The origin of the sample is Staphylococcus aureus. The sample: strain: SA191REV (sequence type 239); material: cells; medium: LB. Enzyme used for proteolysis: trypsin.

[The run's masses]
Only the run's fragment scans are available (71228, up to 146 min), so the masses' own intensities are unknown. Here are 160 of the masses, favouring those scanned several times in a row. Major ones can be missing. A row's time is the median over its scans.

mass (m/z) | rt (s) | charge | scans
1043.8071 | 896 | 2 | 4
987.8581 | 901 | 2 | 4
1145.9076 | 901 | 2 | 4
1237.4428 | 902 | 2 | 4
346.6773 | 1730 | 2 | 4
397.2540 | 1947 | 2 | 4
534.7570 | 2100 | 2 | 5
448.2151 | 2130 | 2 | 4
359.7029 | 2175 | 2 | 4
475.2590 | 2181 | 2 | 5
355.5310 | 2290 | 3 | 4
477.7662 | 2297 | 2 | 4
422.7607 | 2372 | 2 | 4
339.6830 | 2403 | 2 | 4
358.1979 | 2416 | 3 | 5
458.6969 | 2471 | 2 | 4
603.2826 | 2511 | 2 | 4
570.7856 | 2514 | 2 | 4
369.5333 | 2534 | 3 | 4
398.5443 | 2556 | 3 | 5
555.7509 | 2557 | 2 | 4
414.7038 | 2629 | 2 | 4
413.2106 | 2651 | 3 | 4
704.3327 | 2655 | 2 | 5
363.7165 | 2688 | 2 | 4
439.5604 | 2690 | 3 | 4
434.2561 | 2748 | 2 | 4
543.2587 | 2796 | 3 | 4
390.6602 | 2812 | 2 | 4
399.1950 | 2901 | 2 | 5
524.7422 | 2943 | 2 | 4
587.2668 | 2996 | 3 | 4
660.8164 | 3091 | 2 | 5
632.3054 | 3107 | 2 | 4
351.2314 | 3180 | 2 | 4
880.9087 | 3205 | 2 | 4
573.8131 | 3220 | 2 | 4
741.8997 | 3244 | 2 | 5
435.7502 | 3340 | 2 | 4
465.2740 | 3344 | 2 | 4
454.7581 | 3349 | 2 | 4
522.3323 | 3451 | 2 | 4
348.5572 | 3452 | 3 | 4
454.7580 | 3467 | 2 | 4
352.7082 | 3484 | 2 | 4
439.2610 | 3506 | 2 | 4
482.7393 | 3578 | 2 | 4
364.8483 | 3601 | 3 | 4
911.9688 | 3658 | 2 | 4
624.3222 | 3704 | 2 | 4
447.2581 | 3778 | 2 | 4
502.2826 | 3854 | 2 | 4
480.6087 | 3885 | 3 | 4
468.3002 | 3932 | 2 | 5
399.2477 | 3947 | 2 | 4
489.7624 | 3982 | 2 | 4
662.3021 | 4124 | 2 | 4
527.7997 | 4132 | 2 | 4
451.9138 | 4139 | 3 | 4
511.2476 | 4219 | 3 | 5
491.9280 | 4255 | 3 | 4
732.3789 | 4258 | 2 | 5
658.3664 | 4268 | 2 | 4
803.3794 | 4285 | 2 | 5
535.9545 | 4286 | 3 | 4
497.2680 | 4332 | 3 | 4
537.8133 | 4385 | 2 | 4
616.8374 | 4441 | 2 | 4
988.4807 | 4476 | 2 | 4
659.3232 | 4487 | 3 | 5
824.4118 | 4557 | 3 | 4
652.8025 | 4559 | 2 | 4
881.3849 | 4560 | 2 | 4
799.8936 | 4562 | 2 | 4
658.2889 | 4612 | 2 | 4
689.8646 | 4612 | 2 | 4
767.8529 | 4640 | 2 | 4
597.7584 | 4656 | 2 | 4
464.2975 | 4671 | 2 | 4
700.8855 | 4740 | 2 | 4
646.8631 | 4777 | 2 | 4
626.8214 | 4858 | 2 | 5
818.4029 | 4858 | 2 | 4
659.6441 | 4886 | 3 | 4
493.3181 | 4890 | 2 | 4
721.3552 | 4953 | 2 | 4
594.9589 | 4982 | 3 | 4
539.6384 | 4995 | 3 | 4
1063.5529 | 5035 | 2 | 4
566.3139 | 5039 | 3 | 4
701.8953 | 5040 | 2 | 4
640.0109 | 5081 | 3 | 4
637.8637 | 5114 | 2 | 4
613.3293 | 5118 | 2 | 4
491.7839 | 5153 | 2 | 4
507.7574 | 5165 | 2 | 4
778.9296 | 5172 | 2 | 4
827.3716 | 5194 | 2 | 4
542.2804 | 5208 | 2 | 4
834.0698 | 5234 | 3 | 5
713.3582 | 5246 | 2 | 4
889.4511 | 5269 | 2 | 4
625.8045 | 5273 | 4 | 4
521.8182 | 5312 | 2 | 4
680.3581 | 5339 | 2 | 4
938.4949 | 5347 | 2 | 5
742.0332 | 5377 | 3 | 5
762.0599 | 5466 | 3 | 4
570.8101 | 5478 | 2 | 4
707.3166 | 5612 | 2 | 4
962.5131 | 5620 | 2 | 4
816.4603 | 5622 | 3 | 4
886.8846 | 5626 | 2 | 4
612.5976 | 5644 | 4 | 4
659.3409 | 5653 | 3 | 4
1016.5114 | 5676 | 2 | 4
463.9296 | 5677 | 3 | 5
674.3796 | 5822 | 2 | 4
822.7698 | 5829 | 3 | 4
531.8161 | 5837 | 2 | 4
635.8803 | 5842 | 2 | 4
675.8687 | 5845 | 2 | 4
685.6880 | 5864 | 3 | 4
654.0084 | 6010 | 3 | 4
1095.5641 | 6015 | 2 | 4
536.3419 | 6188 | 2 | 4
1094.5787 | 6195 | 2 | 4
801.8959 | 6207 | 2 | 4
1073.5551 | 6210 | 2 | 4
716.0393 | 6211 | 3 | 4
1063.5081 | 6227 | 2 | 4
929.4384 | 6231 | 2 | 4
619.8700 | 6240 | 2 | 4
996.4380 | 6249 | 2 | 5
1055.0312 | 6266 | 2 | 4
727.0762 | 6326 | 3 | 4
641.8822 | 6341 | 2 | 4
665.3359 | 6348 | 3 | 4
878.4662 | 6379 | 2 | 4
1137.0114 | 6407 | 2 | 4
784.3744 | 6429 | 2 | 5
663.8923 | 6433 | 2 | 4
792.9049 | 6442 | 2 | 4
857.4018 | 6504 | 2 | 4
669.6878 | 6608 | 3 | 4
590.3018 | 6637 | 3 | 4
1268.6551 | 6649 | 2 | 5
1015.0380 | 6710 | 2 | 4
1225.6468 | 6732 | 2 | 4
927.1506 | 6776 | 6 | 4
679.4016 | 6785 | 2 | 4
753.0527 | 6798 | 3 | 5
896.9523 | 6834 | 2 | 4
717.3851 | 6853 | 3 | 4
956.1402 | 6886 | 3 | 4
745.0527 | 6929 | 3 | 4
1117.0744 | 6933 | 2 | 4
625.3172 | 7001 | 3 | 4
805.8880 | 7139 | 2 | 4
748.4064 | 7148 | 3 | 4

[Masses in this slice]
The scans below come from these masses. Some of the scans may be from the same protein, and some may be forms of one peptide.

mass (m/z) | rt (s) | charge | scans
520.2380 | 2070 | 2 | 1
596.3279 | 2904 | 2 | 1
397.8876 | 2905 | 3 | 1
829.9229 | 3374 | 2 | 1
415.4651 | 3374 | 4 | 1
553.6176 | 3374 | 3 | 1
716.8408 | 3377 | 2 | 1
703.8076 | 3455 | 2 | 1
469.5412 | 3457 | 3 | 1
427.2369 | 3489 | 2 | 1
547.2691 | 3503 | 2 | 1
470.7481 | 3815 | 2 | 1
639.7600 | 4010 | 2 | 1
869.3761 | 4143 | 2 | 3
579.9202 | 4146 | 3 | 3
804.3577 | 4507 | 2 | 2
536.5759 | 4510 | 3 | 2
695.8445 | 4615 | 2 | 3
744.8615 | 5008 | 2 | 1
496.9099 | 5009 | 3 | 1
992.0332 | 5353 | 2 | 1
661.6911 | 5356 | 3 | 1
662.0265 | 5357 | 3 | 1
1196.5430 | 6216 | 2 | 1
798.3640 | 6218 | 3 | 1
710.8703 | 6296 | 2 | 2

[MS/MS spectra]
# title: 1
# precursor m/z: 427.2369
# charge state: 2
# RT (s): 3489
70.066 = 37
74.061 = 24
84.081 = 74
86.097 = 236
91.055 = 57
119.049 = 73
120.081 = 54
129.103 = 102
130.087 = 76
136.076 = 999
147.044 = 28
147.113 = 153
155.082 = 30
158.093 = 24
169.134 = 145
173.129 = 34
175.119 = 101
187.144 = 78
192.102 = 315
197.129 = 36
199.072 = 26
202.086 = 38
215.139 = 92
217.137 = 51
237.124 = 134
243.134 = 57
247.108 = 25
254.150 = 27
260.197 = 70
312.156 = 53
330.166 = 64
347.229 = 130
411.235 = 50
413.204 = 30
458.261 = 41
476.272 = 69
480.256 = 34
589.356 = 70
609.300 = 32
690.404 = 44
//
Fragment ions:
74.061 imm(T)
84.081 imm(K-17)
86.097 imm(L/I)
129.103 y(1)-18
130.087 y(1)-17
136.076 imm(Y)
147.113 y(1)
187.144 internal TL-28
197.129 internal TL-18
215.139 internal TL
237.124 a(2)
243.134 internal LE
247.108 b(2)-18
260.197 y(2)
312.156 internal LES-18
330.166 internal LES
347.229 y(3)
458.261 y(4)-18
476.272 y(4)
589.356 y(5)
690.404 y(6)
Sequences that fit:
* YTLESLK 0.99

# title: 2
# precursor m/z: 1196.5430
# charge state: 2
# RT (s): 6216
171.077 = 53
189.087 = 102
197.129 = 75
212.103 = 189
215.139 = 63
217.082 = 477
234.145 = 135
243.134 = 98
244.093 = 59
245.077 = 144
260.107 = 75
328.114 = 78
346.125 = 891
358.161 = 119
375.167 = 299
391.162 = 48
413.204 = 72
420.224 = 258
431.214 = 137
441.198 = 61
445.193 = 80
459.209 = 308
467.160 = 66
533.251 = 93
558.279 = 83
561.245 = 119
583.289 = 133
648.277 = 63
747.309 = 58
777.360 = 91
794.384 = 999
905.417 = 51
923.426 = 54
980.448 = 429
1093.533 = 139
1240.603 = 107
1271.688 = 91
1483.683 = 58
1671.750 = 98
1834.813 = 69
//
Fragment ions:
189.087 a(2)
212.103 internal PN
215.139 internal EI-28
217.082 b(2)
234.145 y(2)
243.134 internal EI
244.093 internal DQ
245.077 internal DE
328.114 b(3)-18
346.125 b(3)
358.161 internal DEI
375.167 internal PNY
391.162 internal DQF
420.224 y(3)
431.214 a(4)
441.198 b(4)-18
459.209 b(4)
467.160 internal YGMD
558.279 b(5)
561.245 internal PNYW
583.289 y(4)
648.277 internal PNYWS
777.360 y(6)-17
794.384 y(6)
905.417 y(7)-18
923.426 y(7)
980.448 y(8)
1093.533 y(9)
1240.603 y(10)
1483.683 y(12)
1671.750 y(14)
1834.813 y(15)
Sequences that fit:
* TDEIVYGMDQFIGEPNYWSK 0.99

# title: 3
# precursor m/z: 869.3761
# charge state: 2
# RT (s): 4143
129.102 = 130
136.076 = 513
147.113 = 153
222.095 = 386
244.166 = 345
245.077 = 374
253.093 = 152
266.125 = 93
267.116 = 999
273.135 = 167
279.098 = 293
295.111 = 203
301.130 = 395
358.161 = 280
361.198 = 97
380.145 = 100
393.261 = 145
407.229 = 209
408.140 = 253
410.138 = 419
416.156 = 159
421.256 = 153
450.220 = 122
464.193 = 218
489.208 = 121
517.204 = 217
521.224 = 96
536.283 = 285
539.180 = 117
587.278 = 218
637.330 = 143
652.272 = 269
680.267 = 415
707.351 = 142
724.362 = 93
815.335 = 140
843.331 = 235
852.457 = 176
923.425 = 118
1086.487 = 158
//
Fragment ions:
129.102 y(1)-18
136.076 imm(Y)
147.113 y(1)
244.166 y(2)
245.077 internal DE
267.116 a(2)
273.135 internal YH-28
279.098 internal YD
295.111 b(2)
301.130 internal YH
358.161 internal DEL
380.145 internal YTD
407.229 y(3)
408.140 internal YDE
410.138 b(3)
416.156 internal DYH
464.193 internal YHY
517.204 internal TDYH
521.224 internal YDEL
539.180 b(4)
707.351 y(5)
815.335 b(6)
923.425 y(7)
1086.487 y(8)
Sequences that fit:
* MYDELYTDYHYPK 0.99

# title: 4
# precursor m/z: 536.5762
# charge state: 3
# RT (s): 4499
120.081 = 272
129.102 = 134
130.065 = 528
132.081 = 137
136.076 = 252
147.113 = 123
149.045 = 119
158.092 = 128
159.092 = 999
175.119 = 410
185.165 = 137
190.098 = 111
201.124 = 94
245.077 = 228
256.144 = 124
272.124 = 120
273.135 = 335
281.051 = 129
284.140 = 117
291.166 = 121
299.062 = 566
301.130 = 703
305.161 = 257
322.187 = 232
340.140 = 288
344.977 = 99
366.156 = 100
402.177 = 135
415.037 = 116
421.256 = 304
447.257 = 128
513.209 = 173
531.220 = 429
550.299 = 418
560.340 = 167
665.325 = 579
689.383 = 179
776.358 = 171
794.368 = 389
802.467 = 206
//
Fragment ions:
120.081 imm(F)
136.076 imm(Y)
158.092 y(1)-17
159.092 imm(W)
175.119 y(1)
245.077 internal ED
256.144 internal PW-28
273.135 a(2)
284.140 internal PW
301.130 b(2)
305.161 y(2)-17
322.187 y(2)
402.177 b(3)
421.256 y(3)
513.209 b(4)-18
531.220 b(4)
550.299 y(4)
665.325 y(5)
776.358 y(6)-18
794.368 y(6)
Sequences that fit:
* HYTEPWEDEVFR 0.99

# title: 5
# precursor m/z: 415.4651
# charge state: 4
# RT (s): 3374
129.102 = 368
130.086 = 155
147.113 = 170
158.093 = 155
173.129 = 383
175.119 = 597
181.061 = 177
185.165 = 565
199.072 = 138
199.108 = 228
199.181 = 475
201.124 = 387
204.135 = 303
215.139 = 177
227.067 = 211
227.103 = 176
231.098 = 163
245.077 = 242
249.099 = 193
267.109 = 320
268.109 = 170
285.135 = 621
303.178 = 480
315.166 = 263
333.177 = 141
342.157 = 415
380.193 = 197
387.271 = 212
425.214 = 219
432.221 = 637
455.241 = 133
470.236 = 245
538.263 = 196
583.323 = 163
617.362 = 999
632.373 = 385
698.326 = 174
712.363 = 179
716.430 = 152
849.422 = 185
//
Fragment ions:
129.102 y(1)-18
130.086 y(1)-17
147.113 y(1)
199.181 a(2)
204.135 y(2)
315.166 y(3)-18
333.177 y(3)
380.193 internal HEL
425.214 y(7)^2
470.236 y(4)
538.263 y(9)^2
583.323 y(5)
712.363 y(6)
849.422 y(7)
Sequences that fit:
* IIEDLPEHELHEGK 0.99
Probably mixed in: FHGLQDIEQR, charge 3, m/z 414.88; its peaks: y(1) 175.119, b(2) 285.135, y(2) 303.178, b(3) 342.157, y(3) 432.221, b(4) 455.241, b(6) 698.326

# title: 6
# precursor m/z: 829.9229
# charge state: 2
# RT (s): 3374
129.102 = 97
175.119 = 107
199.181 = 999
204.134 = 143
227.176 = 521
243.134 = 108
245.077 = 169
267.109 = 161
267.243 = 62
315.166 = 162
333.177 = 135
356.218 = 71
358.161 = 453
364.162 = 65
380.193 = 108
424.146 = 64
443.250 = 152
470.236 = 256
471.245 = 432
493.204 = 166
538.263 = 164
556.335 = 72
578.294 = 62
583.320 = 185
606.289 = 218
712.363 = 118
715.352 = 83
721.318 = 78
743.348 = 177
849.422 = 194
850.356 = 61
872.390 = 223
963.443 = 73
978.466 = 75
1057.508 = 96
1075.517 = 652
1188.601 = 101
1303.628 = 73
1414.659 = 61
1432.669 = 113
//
The same neutral mass as scan 5, in a different charge state and at about the same time. The peaks in common include that scan's y(2), y(3), y(4), y(5), y(6), y(7) and y(9)^2.
Fragment ions:
129.102 y(1)-18
199.181 a(2)
204.134 y(2)
227.176 b(2)
243.134 internal IE
245.077 internal ED
267.109 internal EH
315.166 y(3)-18
333.177 y(3)
356.218 b(3)
358.161 internal IED
364.162 internal PEH
380.193 internal HEL
443.250 a(4)
470.236 y(4)
471.245 b(4)
493.204 internal PEHE
538.263 y(9)^2
583.320 y(5)
606.289 internal PEHEL
712.363 y(6)
743.348 internal PEHELH
849.422 y(7)
978.466 y(8)
1057.508 y(9)-18
1075.517 y(9)
1188.601 y(10)
1303.628 y(11)
1414.659 y(12)-18
1432.669 y(12)
Sequences that fit:
* IIEDLPEHELHEGK 0.99

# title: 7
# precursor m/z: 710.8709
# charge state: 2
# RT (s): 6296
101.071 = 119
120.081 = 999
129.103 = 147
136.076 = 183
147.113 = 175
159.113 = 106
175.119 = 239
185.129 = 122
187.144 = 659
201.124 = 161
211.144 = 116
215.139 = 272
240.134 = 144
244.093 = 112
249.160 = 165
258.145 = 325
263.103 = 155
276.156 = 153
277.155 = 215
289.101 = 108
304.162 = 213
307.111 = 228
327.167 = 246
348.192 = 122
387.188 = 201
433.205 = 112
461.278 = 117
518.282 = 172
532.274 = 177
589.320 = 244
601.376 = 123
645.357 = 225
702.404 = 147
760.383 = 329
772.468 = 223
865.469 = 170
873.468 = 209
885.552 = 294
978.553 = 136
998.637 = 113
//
Fragment ions:
120.081 imm(F)
129.103 y(1)-18
147.113 y(1)
187.144 a(2)
215.139 b(2)
601.376 y(5)
Sequences that fit:
* TLIDDDFPLMLK 0.45

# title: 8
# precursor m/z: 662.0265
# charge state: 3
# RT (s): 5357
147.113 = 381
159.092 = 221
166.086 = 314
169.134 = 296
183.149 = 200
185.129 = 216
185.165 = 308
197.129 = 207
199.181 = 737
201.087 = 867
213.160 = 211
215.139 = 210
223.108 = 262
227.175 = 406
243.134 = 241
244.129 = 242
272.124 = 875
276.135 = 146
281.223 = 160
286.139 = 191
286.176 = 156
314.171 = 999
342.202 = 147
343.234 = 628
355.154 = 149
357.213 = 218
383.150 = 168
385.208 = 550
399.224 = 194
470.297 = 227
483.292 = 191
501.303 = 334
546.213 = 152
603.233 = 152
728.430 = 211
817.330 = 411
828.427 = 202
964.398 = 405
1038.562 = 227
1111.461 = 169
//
Fragment ions:
147.113 y(1)
185.165 a(2)
213.160 b(2)
828.427 y(7)
1038.562 y(9)
Sequences that fit:
* VIIEYNNVPIGYGQIYK picked at isotope +1 0.60

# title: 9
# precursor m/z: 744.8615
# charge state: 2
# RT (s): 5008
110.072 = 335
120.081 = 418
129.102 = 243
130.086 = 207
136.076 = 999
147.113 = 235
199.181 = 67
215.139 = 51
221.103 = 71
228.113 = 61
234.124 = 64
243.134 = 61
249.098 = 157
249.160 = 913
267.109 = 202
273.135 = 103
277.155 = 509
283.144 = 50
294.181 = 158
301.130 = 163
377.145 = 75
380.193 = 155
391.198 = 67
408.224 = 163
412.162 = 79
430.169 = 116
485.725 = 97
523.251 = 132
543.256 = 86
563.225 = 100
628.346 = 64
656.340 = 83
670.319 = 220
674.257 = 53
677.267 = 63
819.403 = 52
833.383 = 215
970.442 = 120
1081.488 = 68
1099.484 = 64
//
Fragment ions:
110.072 imm(H)
120.081 imm(F)
129.102 y(1)-18
130.086 y(1)-17
136.076 imm(Y)
147.113 y(1)
215.139 internal IE-28
243.134 internal IE
249.098 internal EH-18
249.160 a(2)
267.109 internal EH
273.135 internal HY-28
277.155 b(2)
294.181 y(2)
301.130 internal HY
377.145 internal FDN
380.193 internal IEH
391.198 y(3)-17
408.224 y(3)
412.162 internal EHY-18
430.169 internal EHY
485.725 y(7)^2
523.251 y(4)
543.256 internal IEHY
563.225 internal HYFD
628.346 a(5)
656.340 b(5)
670.319 y(5)
819.403 b(6)
833.383 y(6)
970.442 y(7)
1099.484 y(8)
Sequences that fit:
* YLIEHYFDNFK 0.99

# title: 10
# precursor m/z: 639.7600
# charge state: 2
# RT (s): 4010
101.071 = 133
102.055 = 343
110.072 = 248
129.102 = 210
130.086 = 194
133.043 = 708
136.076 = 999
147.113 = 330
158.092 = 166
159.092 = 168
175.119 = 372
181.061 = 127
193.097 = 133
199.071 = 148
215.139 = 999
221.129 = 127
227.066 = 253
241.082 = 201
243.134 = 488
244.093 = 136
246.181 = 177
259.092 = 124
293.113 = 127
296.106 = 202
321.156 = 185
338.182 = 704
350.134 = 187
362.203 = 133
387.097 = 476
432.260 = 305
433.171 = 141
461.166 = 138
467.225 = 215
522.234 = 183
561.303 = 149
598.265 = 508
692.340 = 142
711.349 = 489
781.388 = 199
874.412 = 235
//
Fragment ions:
102.055 a(1)
133.043 imm(C(cam))
136.076 imm(Y)
158.092 y(1)-17
175.119 y(1)
227.066 b(2)-18
293.113 internal EY
321.156 y(2)-17
338.182 y(2)
387.097 b(3)-18
467.225 y(3)
598.265 y(4)
711.349 y(5)
874.412 y(6)
Sequences that fit:
* EDC[+57.0215]YLMEYR 0.99

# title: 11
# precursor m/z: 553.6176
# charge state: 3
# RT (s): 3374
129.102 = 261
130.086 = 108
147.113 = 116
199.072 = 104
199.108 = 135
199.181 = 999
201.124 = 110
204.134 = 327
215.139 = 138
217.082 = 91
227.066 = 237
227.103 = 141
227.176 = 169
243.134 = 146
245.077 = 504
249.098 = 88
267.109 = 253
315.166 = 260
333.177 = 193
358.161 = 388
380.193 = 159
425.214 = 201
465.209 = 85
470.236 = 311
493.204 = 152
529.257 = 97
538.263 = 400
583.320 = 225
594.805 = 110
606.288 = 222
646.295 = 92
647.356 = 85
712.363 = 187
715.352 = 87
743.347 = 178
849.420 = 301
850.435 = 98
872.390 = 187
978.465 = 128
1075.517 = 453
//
The same neutral mass as scan 6, in a different charge state and at about the same time. Shared peaks include that scan's y(3), y(4), y(5), y(6), y(7), y(8), y(9) and y(9)^2.
Fragment ions:
129.102 y(1)-18
130.086 y(1)-17
147.113 y(1)
199.108 internal PE-28
199.181 a(2)
204.134 y(2)
215.139 internal IE-28
217.082 internal ED-28
227.066 internal ED-18
227.103 internal PE
227.176 b(2)
243.134 internal IE
245.077 internal ED
249.098 internal EH-18
267.109 internal EH
315.166 y(3)-18
333.177 y(3)
358.161 internal IED
380.193 internal HEL
425.214 y(7)^2
470.236 y(4)
493.204 internal PEHE
529.257 y(9)-18^2
538.263 y(9)^2
583.320 y(5)
594.805 y(10)^2
606.288 internal PEHEL
712.363 y(6)
743.347 internal PEHELH
849.420 y(7)
978.465 y(8)
1075.517 y(9)
Sequences that fit:
* IIEDLPEHELHEGK 0.99

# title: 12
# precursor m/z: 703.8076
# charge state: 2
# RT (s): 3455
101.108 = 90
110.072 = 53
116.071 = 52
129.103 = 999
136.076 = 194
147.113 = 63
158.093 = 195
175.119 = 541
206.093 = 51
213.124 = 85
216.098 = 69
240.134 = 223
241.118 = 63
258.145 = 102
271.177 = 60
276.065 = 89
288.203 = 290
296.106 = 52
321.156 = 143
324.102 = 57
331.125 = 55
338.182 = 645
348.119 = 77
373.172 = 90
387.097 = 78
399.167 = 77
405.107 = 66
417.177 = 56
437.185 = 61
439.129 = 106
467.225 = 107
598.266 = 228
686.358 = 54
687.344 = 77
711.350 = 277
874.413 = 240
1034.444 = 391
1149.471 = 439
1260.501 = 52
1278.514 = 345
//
Relative to scan 10, the neutral mass is about 128.10 Da heavier. Recurring here: scan 10's y(1), y(2), y(3), y(4), y(5) and y(6).
Fragment ions:
101.108 a(1)
136.076 imm(Y)
158.093 y(1)-17
175.119 y(1)
240.134 b(2)-18
241.118 b(2)-17
258.145 b(2)
276.065 internal DC[+57.0215]
296.106 internal C[+57.0215]Y-28
321.156 y(2)-17
324.102 internal C[+57.0215]Y
338.182 y(2)
373.172 b(3)
387.097 internal EDC[+57.0215]-18
405.107 internal EDC[+57.0215]
437.185 internal C[+57.0215]YL
439.129 internal DC[+57.0215]Y
467.225 y(3)
598.266 y(4)
711.350 y(5)
874.413 y(6)
1034.444 y(7)
1149.471 y(8)
1260.501 y(9)-18
1278.514 y(9)
Sequences that fit:
* KEDC[+57.0215]YLMEYR 0.99

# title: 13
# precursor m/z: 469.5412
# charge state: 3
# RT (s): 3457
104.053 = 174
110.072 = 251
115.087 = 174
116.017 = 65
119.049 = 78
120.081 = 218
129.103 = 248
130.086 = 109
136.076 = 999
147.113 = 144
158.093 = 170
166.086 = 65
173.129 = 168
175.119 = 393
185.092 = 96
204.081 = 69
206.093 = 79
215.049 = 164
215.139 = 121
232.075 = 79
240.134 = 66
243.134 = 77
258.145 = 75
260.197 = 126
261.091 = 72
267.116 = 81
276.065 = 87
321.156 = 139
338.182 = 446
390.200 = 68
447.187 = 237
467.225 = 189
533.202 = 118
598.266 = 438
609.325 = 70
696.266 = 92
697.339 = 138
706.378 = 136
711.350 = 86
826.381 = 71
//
Same neutral mass as scan 12, in a different charge state and at about the same time. The peaks in common include that scan's b(2), y(1), y(2), y(3), y(4) and y(5).
Fragment ions:
104.053 imm(M)
136.076 imm(Y)
158.093 y(1)-17
175.119 y(1)
240.134 b(2)-18
258.145 b(2)
261.091 internal ME
276.065 internal DC[+57.0215]
321.156 y(2)-17
338.182 y(2)
467.225 y(3)
533.202 b(4)
598.266 y(4)
696.266 b(5)
711.350 y(5)
Sequences that fit:
* KEDC[+57.0215]YLMEYR 0.99

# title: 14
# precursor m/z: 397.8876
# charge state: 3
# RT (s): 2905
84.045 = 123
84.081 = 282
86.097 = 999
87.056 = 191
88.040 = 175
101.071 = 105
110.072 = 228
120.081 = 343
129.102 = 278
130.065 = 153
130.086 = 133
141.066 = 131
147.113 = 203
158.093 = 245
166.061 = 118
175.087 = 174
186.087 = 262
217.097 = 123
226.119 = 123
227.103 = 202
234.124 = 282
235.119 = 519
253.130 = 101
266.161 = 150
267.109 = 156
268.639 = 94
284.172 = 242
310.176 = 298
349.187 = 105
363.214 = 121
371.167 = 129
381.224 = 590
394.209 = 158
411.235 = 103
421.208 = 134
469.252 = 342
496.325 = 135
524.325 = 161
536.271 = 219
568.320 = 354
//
Fragment ions:
84.081 imm(K-17)
86.097 imm(L/I)
87.056 a(1)
88.040 imm(D)
110.072 imm(H)
129.102 y(1)-18
130.086 y(1)-17
147.113 y(1)
158.093 a(2)
186.087 b(2)
266.161 y(2)-18
284.172 y(2)
363.214 y(3)-18
371.167 b(4)
381.224 y(3)
Sequences that fit:
* NANAVILDPHK 0.99

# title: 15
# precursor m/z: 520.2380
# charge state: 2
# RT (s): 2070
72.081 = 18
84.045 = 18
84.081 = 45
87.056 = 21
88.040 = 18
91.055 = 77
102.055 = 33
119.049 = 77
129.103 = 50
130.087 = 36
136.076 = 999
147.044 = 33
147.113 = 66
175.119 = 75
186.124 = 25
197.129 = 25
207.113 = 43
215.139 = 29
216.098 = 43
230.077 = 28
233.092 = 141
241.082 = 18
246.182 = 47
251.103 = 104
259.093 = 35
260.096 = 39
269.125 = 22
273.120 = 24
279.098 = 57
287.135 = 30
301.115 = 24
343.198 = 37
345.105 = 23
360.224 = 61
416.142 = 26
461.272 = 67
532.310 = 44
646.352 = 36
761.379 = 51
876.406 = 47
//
Fragment ions:
72.081 imm(V)
84.081 imm(K-17)
87.056 imm(N)
88.040 imm(D)
129.103 y(1)-18
130.087 y(1)-17
136.076 imm(Y)
147.113 y(1)
216.098 internal TN
230.077 internal DN
246.182 y(2)
251.103 a(2)
269.125 internal NAT-18
279.098 b(2)
287.135 internal NAT
301.115 internal DNA
343.198 y(3)-17
345.105 internal DDN
360.224 y(3)
416.142 internal DDNA
461.272 y(4)
532.310 y(5)
646.352 y(6)
761.379 y(7)
876.406 y(8)
Sequences that fit:
* YDDNATNVK 0.99

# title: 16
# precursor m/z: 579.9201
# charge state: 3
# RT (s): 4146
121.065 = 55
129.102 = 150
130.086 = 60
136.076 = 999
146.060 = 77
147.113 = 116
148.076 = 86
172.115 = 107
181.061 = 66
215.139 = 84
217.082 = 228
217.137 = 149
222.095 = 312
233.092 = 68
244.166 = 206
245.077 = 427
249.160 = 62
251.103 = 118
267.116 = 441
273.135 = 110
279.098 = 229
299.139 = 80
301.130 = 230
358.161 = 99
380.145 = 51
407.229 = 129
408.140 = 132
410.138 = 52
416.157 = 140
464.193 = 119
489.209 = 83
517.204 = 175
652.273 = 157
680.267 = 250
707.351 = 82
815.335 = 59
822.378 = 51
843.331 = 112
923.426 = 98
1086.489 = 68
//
Same neutral mass as scan 3, at another charge and at about the same time. The peaks in common include scan 3's b(3), b(6), y(1), y(2), y(3), y(5), y(7) and y(8).
Fragment ions:
129.102 y(1)-18
130.086 y(1)-17
136.076 imm(Y)
147.113 y(1)
244.166 y(2)
267.116 a(2)
358.161 internal DEL
380.145 internal YTD
407.229 y(3)
408.140 internal YDE
410.138 b(3)
416.157 internal DYH
464.193 internal YHY
517.204 internal TDYH
707.351 y(5)
815.335 b(6)
822.378 y(6)
923.426 y(7)
1086.489 y(8)
Sequences that fit:
* MYDELYTDYHYPK 0.99

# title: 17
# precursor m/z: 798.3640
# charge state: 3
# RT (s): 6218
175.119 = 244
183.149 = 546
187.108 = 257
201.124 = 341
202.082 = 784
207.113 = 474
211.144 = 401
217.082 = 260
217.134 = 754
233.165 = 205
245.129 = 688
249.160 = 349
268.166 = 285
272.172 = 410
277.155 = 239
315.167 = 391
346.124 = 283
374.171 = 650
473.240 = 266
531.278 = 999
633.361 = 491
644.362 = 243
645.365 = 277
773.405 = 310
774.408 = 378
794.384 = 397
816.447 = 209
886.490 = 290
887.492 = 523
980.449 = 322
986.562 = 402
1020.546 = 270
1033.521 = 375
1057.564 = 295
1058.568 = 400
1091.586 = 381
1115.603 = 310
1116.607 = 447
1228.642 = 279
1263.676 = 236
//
Fragment ions:
217.082 b(2)
346.124 b(3)
794.384 y(6)
980.449 y(8)
Sequences that fit:
* TDEIVYGMDQFIGEPNYWSK picked at isotope +1 0.60

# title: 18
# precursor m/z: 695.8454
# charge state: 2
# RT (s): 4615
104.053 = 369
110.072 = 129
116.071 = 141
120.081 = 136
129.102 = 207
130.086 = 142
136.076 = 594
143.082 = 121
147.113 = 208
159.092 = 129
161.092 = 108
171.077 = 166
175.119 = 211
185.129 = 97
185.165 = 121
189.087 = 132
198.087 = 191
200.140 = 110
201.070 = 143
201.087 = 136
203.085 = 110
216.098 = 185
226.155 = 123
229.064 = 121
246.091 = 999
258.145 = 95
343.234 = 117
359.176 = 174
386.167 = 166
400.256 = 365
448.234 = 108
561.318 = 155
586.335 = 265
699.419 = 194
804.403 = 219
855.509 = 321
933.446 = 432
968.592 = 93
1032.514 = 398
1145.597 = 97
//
Fragment ions:
104.053 imm(M)
175.119 y(1)
229.064 b(2)-17
246.091 b(2)
359.176 b(3)
448.234 y(3)
561.318 y(4)
804.403 y(6)
933.446 y(7)
1032.514 y(8)
1145.597 y(9)
Sequences that fit:
* MNIVENEIC[+57.0215]IR 0.99

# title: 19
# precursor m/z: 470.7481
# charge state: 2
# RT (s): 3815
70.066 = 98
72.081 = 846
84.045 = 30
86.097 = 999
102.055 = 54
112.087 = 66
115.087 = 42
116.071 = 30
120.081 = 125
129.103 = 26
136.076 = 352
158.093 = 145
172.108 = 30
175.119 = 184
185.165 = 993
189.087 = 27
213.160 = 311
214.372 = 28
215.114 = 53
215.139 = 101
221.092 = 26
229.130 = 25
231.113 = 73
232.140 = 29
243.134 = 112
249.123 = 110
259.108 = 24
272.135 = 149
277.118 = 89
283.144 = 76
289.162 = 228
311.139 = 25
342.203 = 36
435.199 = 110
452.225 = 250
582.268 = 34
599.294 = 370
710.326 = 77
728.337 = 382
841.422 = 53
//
Fragment ions:
72.081 imm(V)
84.045 imm(E-18)
86.097 imm(L/I)
102.055 imm(E)
112.087 imm(R-17)
120.081 imm(F)
136.076 imm(Y)
158.093 y(1)-17
175.119 y(1)
185.165 a(2)
213.160 b(2)
215.114 y(2)-17
215.139 internal LE-28
221.092 internal YG
232.140 y(2)
243.134 internal LE
249.123 internal EF-28
259.108 internal EF-18
272.135 y(3)-17
277.118 internal EF
283.144 internal FY-28
289.162 y(3)
311.139 internal FY
342.203 b(3)
435.199 y(4)-17
452.225 y(4)
582.268 y(5)-17
599.294 y(5)
710.326 y(6)-18
728.337 y(6)
841.422 y(7)
Sequences that fit:
* VLEFYGGR 0.99

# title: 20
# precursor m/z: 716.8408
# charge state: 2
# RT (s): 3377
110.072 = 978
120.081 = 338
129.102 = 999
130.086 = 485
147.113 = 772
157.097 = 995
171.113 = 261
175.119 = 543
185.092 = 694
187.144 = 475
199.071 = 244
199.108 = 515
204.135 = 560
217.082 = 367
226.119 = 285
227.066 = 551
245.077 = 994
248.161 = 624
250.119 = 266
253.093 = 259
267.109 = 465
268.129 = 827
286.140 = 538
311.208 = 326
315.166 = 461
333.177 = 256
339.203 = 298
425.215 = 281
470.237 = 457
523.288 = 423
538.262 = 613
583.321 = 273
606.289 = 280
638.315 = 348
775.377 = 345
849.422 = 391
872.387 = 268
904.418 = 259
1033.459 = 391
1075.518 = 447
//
Compared with scan 11, the neutral mass is about 226.16 Da lighter. The peaks in common include that scan's y(2), y(3), y(4), y(5), y(7), y(7)^2, y(9) and y(9)^2.
Fragment ions:
110.072 imm(H)
129.102 y(1)-18
130.086 y(1)-17
147.113 y(1)
204.135 y(2)
217.082 a(2)
227.066 b(2)-18
245.077 b(2)
267.109 internal EH
315.166 y(3)-18
333.177 y(3)
425.215 y(7)^2
470.237 y(4)
538.262 y(9)^2
583.321 y(5)
606.289 internal PEHEL
849.422 y(7)
1075.518 y(9)
Sequences that fit:
* EDLPEHELHEGK 0.99

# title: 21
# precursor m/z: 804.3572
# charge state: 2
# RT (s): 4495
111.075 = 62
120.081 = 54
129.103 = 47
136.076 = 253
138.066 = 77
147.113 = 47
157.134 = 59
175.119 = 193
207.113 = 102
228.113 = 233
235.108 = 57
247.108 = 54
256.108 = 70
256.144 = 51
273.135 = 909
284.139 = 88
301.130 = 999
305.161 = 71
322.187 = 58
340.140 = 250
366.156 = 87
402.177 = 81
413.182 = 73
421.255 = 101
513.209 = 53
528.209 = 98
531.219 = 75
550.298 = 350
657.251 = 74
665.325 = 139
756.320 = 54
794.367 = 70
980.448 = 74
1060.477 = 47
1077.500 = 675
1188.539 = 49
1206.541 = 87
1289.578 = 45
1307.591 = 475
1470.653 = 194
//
The same neutral mass as scan 4, in a different charge state and at about the same time. The peaks in common include that scan's b(3), b(4), y(1), y(2), y(3), y(4), y(5) and y(6).
Fragment ions:
120.081 imm(F)
136.076 imm(Y)
175.119 y(1)
256.144 internal PW-28
273.135 a(2)
284.139 internal PW
301.130 b(2)
305.161 y(2)-17
322.187 y(2)
402.177 b(3)
413.182 internal EPW
421.255 y(3)
513.209 b(4)-18
528.209 internal PWED
531.219 b(4)
550.298 y(4)
657.251 internal PWEDE
665.325 y(5)
756.320 internal PWEDEV
794.367 y(6)
980.448 y(7)
1060.477 y(8)-17
1077.500 y(8)
1188.539 y(9)-18
1206.541 y(9)
1289.578 y(10)-18
1307.591 y(10)
1470.653 y(11)
Sequences that fit:
* HYTEPWEDEVFR 0.99

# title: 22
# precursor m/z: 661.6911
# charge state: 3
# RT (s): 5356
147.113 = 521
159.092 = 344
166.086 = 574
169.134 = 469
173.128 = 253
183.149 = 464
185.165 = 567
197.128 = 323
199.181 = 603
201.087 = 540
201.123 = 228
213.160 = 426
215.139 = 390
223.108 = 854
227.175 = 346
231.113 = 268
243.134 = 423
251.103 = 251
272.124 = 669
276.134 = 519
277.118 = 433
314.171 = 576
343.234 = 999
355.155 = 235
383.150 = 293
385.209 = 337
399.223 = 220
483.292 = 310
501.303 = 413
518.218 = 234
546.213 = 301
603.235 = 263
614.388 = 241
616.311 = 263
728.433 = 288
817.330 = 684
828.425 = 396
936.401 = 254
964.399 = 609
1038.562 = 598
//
Fragment ions:
147.113 y(1)
185.165 a(2)
213.160 b(2)
828.425 y(7)
1038.562 y(9)
Sequences that fit:
* VIIEYNNVPIGYGQIYK 0.90

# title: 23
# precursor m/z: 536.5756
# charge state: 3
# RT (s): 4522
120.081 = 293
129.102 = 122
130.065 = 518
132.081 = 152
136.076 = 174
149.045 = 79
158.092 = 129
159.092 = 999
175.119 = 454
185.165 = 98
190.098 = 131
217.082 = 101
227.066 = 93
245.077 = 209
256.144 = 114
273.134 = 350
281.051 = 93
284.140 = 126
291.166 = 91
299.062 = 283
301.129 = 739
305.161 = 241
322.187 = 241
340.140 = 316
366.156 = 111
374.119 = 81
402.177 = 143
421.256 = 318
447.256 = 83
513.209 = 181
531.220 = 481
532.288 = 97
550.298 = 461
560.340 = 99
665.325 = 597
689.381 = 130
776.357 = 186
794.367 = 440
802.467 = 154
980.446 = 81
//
Same precursor as scan 4 and at about the same time. Recurring here: scan 4's b(3), b(4), y(1), y(2), y(3), y(4), y(5) and y(6).
Fragment ions:
120.081 imm(F)
136.076 imm(Y)
158.092 y(1)-17
159.092 imm(W)
175.119 y(1)
217.082 internal ED-28
227.066 internal ED-18
245.077 internal ED
256.144 internal PW-28
273.134 a(2)
284.140 internal PW
301.129 b(2)
305.161 y(2)-17
322.187 y(2)
374.119 internal EDE
402.177 b(3)
421.256 y(3)
513.209 b(4)-18
531.220 b(4)
532.288 y(4)-18
550.298 y(4)
665.325 y(5)
776.357 y(6)-18
794.367 y(6)
980.446 y(7)
Sequences that fit:
* HYTEPWEDEVFR 0.99

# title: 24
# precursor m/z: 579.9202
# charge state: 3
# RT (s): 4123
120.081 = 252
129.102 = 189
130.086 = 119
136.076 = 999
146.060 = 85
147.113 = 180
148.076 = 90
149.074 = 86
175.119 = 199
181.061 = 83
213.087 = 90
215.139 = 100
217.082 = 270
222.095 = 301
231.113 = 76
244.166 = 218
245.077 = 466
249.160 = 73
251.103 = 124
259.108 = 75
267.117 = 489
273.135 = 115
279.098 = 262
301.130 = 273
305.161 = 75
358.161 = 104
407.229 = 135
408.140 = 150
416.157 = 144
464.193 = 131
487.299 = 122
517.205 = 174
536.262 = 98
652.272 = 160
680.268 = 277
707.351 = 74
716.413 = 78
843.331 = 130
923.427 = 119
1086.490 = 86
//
The same precursor as scan 16 and at about the same time. Shared peaks include scan 16's y(1), y(2), y(3), y(5), y(7) and y(8).
Fragment ions:
129.102 y(1)-18
130.086 y(1)-17
136.076 imm(Y)
147.113 y(1)
244.166 y(2)
267.117 a(2)
358.161 internal DEL
407.229 y(3)
408.140 internal YDE
416.157 internal DYH
464.193 internal YHY
517.205 internal TDYH
707.351 y(5)
923.427 y(7)
1086.490 y(8)
Sequences that fit:
* MYDELYTDYHYPK 0.99

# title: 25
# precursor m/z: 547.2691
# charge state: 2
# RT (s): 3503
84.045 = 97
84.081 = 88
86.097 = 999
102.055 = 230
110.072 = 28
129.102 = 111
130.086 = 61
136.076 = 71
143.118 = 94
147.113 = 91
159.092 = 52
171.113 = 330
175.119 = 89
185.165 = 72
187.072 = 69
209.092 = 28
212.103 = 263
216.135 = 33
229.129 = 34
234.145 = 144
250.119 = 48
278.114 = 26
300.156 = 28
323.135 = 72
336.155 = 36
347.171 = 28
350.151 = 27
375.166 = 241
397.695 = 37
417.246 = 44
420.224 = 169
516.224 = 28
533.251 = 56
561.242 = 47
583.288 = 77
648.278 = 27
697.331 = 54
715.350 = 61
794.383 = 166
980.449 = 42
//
Relative to scan 2, the neutral mass is about 1298.55 Da lighter. Recurring here: scan 2's y(2), y(3), y(4), y(6) and y(8).
Fragment ions:
84.045 imm(E-18)
84.081 imm(K-17)
86.097 imm(L/I)
102.055 imm(E)
129.102 y(1)-18
130.086 y(1)-17
136.076 imm(Y)
143.118 a(2)
147.113 y(1)
159.092 imm(W)
171.113 b(2)
187.072 internal GE
212.103 internal PN
216.135 y(2)-18
234.145 y(2)
250.119 internal NY-28
278.114 internal NY
300.156 b(3)
350.151 internal YW
375.166 internal PNY
397.695 y(6)^2
420.224 y(3)
561.242 internal PNYW
583.288 y(4)
648.278 internal PNYWS
697.331 y(5)
794.383 y(6)
980.449 y(8)
Sequences that fit:
* IGEPNYWSK 0.99

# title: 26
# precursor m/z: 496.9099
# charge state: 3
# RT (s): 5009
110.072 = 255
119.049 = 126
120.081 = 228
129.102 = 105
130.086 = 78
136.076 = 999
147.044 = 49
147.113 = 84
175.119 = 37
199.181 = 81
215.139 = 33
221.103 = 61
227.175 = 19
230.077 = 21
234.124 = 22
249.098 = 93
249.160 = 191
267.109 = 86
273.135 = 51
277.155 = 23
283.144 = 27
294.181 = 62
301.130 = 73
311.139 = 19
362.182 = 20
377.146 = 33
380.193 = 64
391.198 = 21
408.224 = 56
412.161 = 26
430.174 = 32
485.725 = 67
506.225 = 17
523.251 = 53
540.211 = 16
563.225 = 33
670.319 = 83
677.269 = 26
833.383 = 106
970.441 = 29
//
Same neutral mass as scan 9, in a different charge state and at about the same time. The peaks in common include that scan's y(1), y(2), y(3), y(4), y(5), y(6), y(7) and y(7)^2.
Fragment ions:
110.072 imm(H)
120.081 imm(F)
129.102 y(1)-18
130.086 y(1)-17
136.076 imm(Y)
147.113 y(1)
199.181 internal LI-28
227.175 internal LI
230.077 internal DN
249.098 internal EH-18
249.160 a(2)
267.109 internal EH
273.135 internal HY-28
277.155 b(2)
283.144 internal YF-28
294.181 y(2)
301.130 internal HY
311.139 internal YF
362.182 internal IEH-18
377.146 internal FDN
380.193 internal IEH
391.198 y(3)-17
408.224 y(3)
412.161 internal EHY-18
430.174 internal EHY
485.725 y(7)^2
506.225 y(4)-17
523.251 y(4)
540.211 internal YFDN
563.225 internal HYFD
670.319 y(5)
833.383 y(6)
970.441 y(7)
Sequences that fit:
* YLIEHYFDNFK 0.99

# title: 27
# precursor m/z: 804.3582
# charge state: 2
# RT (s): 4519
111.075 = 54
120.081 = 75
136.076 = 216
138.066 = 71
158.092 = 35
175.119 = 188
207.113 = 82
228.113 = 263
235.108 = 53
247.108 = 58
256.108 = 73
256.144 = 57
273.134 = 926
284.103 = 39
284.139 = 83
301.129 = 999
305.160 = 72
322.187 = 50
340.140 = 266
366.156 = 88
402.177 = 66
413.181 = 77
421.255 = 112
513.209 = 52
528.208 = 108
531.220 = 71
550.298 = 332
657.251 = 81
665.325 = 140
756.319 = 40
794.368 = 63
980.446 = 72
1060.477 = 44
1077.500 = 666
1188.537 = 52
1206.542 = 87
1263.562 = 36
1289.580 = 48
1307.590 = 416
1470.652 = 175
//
Same precursor as scan 21 and at about the same time. Shared peaks include scan 21's y(4), y(5), y(6), y(7), y(8), y(9), y(10) and y(11).
Fragment ions:
120.081 imm(F)
136.076 imm(Y)
158.092 y(1)-17
175.119 y(1)
256.144 internal PW-28
273.134 a(2)
284.139 internal PW
301.129 b(2)
305.160 y(2)-17
322.187 y(2)
402.177 b(3)
413.181 internal EPW
421.255 y(3)
513.209 b(4)-18
528.208 internal PWED
531.220 b(4)
550.298 y(4)
657.251 internal PWEDE
665.325 y(5)
756.319 internal PWEDEV
794.368 y(6)
980.446 y(7)
1060.477 y(8)-17
1077.500 y(8)
1188.537 y(9)-18
1206.542 y(9)
1289.580 y(10)-18
1307.590 y(10)
1470.652 y(11)
Sequences that fit:
* HYTEPWEDEVFR 0.99

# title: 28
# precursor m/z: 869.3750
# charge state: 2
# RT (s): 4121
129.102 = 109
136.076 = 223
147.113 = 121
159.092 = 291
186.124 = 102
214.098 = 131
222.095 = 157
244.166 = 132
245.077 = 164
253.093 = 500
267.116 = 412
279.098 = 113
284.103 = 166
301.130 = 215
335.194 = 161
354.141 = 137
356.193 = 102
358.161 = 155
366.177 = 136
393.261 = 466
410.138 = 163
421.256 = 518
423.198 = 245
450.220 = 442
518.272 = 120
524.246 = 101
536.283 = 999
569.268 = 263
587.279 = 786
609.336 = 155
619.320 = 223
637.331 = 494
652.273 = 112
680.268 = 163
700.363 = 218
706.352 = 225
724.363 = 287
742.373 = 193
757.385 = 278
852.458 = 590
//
Same precursor as scan 3 and at about the same time. The peaks in common include scan 3's b(3), y(1) and y(2).
Fragment ions:
129.102 y(1)-18
136.076 imm(Y)
147.113 y(1)
244.166 y(2)
267.116 a(2)
410.138 b(3)
652.273 b(5)
Sequences that fit:
* MYDELYTDYHYPK 0.90

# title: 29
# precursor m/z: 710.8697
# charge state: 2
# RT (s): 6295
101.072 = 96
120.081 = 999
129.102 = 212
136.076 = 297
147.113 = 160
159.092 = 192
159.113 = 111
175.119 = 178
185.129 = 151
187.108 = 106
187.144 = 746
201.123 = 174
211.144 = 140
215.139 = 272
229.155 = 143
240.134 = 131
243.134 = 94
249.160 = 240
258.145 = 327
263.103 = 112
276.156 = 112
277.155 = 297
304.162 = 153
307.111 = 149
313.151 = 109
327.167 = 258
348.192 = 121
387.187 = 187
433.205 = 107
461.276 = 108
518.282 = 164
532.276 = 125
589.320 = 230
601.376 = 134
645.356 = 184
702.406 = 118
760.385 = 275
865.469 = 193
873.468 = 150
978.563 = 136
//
Fragment ions:
120.081 imm(F)
129.102 y(1)-18
147.113 y(1)
187.144 a(2)
215.139 b(2)
601.376 y(5)
Sequences that fit:
* TLIDDDFPLMLK 0.45

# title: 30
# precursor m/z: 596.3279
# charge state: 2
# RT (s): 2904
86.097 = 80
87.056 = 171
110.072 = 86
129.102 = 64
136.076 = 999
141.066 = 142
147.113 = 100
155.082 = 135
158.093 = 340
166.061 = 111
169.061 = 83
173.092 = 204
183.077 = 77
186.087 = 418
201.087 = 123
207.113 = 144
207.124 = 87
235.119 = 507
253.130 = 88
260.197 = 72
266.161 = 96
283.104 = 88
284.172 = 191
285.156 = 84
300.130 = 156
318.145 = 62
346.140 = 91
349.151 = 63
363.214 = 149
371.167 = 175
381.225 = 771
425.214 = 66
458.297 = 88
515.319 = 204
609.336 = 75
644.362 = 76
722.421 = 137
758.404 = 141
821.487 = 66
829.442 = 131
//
The same neutral mass as scan 14, in a different charge state and at about the same time. Recurring here: scan 14's b(2), b(4), y(1), y(2) and y(3).
Fragment ions:
86.097 imm(L/I)
87.056 a(1)
110.072 imm(H)
129.102 y(1)-18
147.113 y(1)
158.093 a(2)
169.061 b(2)-17
186.087 b(2)
207.124 internal PH-28
235.119 internal PH
266.161 y(2)-18
283.104 b(3)-17
284.172 y(2)
285.156 internal NAV
300.130 b(3)
363.214 y(3)-18
371.167 b(4)
381.225 y(3)
609.336 y(5)
722.421 y(6)
821.487 y(7)
Sequences that fit:
* NANAVILDPHK 0.99
Probably mixed in: EAYANEGPTLK, charge 2, m/z 596.80; its peaks: b(2) 201.087, y(2) 260.197, y(4) 458.297, y(5) 515.319, y(6) 644.362, y(7) 758.404, y(8) 829.442

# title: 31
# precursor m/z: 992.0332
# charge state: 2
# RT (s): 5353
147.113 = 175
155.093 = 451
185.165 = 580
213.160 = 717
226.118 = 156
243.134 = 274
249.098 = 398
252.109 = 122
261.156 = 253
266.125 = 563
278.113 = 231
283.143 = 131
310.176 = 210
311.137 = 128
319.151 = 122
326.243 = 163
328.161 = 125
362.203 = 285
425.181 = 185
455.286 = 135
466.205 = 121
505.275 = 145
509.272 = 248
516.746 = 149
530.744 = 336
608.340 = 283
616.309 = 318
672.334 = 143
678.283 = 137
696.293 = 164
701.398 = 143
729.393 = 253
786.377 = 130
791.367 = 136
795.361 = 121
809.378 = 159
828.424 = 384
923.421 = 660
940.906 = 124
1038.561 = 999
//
The same neutral mass as scan 22, in a different charge state and at about the same time. Recurring here: scan 22's b(2), y(1), y(7) and y(9).
Fragment ions:
147.113 y(1)
185.165 a(2)
213.160 b(2)
278.113 internal GYG
310.176 y(2)
326.243 b(3)
328.161 internal NNV
455.286 b(4)
608.340 y(5)
616.309 internal PIGYGQ
828.424 y(7)
1038.561 y(9)
Sequences that fit:
* VIIEYNNVPIGYGQIYK 0.99

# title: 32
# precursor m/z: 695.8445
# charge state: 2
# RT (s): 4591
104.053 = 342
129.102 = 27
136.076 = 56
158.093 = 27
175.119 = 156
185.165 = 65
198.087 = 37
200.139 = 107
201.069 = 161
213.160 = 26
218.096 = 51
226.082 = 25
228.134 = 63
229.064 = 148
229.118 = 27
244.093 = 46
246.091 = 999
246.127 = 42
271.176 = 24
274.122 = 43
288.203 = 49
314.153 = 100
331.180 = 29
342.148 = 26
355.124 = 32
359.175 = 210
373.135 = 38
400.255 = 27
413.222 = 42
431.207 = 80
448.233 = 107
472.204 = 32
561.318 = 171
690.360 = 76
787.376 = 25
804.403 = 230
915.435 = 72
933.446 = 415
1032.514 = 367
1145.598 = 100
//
Same precursor as scan 18 and at about the same time. Recurring here: scan 18's b(3), y(1), y(3), y(4), y(6), y(7), y(8) and y(9).
Fragment ions:
104.053 imm(M)
158.093 y(1)-17
175.119 y(1)
185.165 internal IV-28
200.139 internal NI-28
213.160 internal IV
218.096 a(2)
226.082 internal EN-18
228.134 internal NI
229.064 b(2)-17
229.118 internal VE
244.093 internal EN
246.091 b(2)
246.127 internal IC[+57.0215]-28
271.176 y(2)-17
274.122 internal IC[+57.0215]
288.203 y(2)
331.180 a(3)
342.148 b(3)-17
355.124 internal ENE-18
359.175 b(3)
373.135 internal ENE
431.207 y(3)-17
448.233 y(3)
472.204 internal VENE
561.318 y(4)
690.360 y(5)
787.376 y(6)-17
804.403 y(6)
915.435 y(7)-18
933.446 y(7)
1032.514 y(8)
1145.598 y(9)
Sequences that fit:
* MNIVENEIC[+57.0215]IR 0.99

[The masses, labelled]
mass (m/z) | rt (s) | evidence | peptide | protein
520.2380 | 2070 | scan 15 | YDDNATNVK | aacA-aphD
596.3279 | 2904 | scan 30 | NANAVILDPHK | aacA-aphD
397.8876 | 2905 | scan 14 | NANAVILDPHK | aacA-aphD
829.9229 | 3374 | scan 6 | IIEDLPEHELHEGK | aacA-aphD
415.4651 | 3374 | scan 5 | IIEDLPEHELHEGK | aacA-aphD
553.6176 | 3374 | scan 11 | IIEDLPEHELHEGK | aacA-aphD
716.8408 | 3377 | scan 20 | EDLPEHELHEGK | aacA-aphD
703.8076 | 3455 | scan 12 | KEDC[+57.0215]YLMEYR | aacA-aphD
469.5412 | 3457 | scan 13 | KEDC[+57.0215]YLMEYR | aacA-aphD
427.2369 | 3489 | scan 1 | YTLESLK | aacA-aphD
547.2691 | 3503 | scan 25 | IGEPNYWSK | aacA-aphD
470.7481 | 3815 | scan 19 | VLEFYGGR | aacA-aphD
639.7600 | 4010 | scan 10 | EDC[+57.0215]YLMEYR | aacA-aphD
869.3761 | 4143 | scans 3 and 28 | MYDELYTDYHYPK | aacA-aphD
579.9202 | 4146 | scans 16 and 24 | MYDELYTDYHYPK | aacA-aphD
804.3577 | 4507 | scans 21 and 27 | HYTEPWEDEVFR | aacA-aphD
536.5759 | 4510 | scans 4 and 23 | HYTEPWEDEVFR | aacA-aphD
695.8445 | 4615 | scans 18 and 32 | MNIVENEIC[+57.0215]IR | aacA-aphD
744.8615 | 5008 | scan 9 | YLIEHYFDNFK | aacA-aphD
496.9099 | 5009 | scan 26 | YLIEHYFDNFK | aacA-aphD
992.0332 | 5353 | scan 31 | VIIEYNNVPIGYGQIYK | aacA-aphD
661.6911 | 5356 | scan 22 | VIIEYNNVPIGYGQIYK | aacA-aphD
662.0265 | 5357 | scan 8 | VIIEYNNVPIGYGQIYK picked at isotope +1 (uncertain) | aacA-aphD, if the peptide is right
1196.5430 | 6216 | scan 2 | TDEIVYGMDQFIGEPNYWSK | aacA-aphD
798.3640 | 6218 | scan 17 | TDEIVYGMDQFIGEPNYWSK picked at isotope +1 (uncertain) | aacA-aphD, if the peptide is right
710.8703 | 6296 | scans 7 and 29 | TLIDDDFPLMLK (only a guess) | aacA-aphD, if the peptide is right

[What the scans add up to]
- Scans 1, 2, 3, 4, 5, 6, 9, 10, 11, 12, 13, 14, 15, 16, 18, 19, 20, 21, 22, 23, 24, 25, 26, 27, 28, 30, 31 and 32: 15 peptides of Bifunctional AAC/APH (aacA-aphD, P0A0C1). These scans cover residues 1-11, 30-37, 41-47, 49-110, 129-139, 155-187 and 191-201 of its 479 residues. Scans 7, 8, 17 and 29 may belong here too.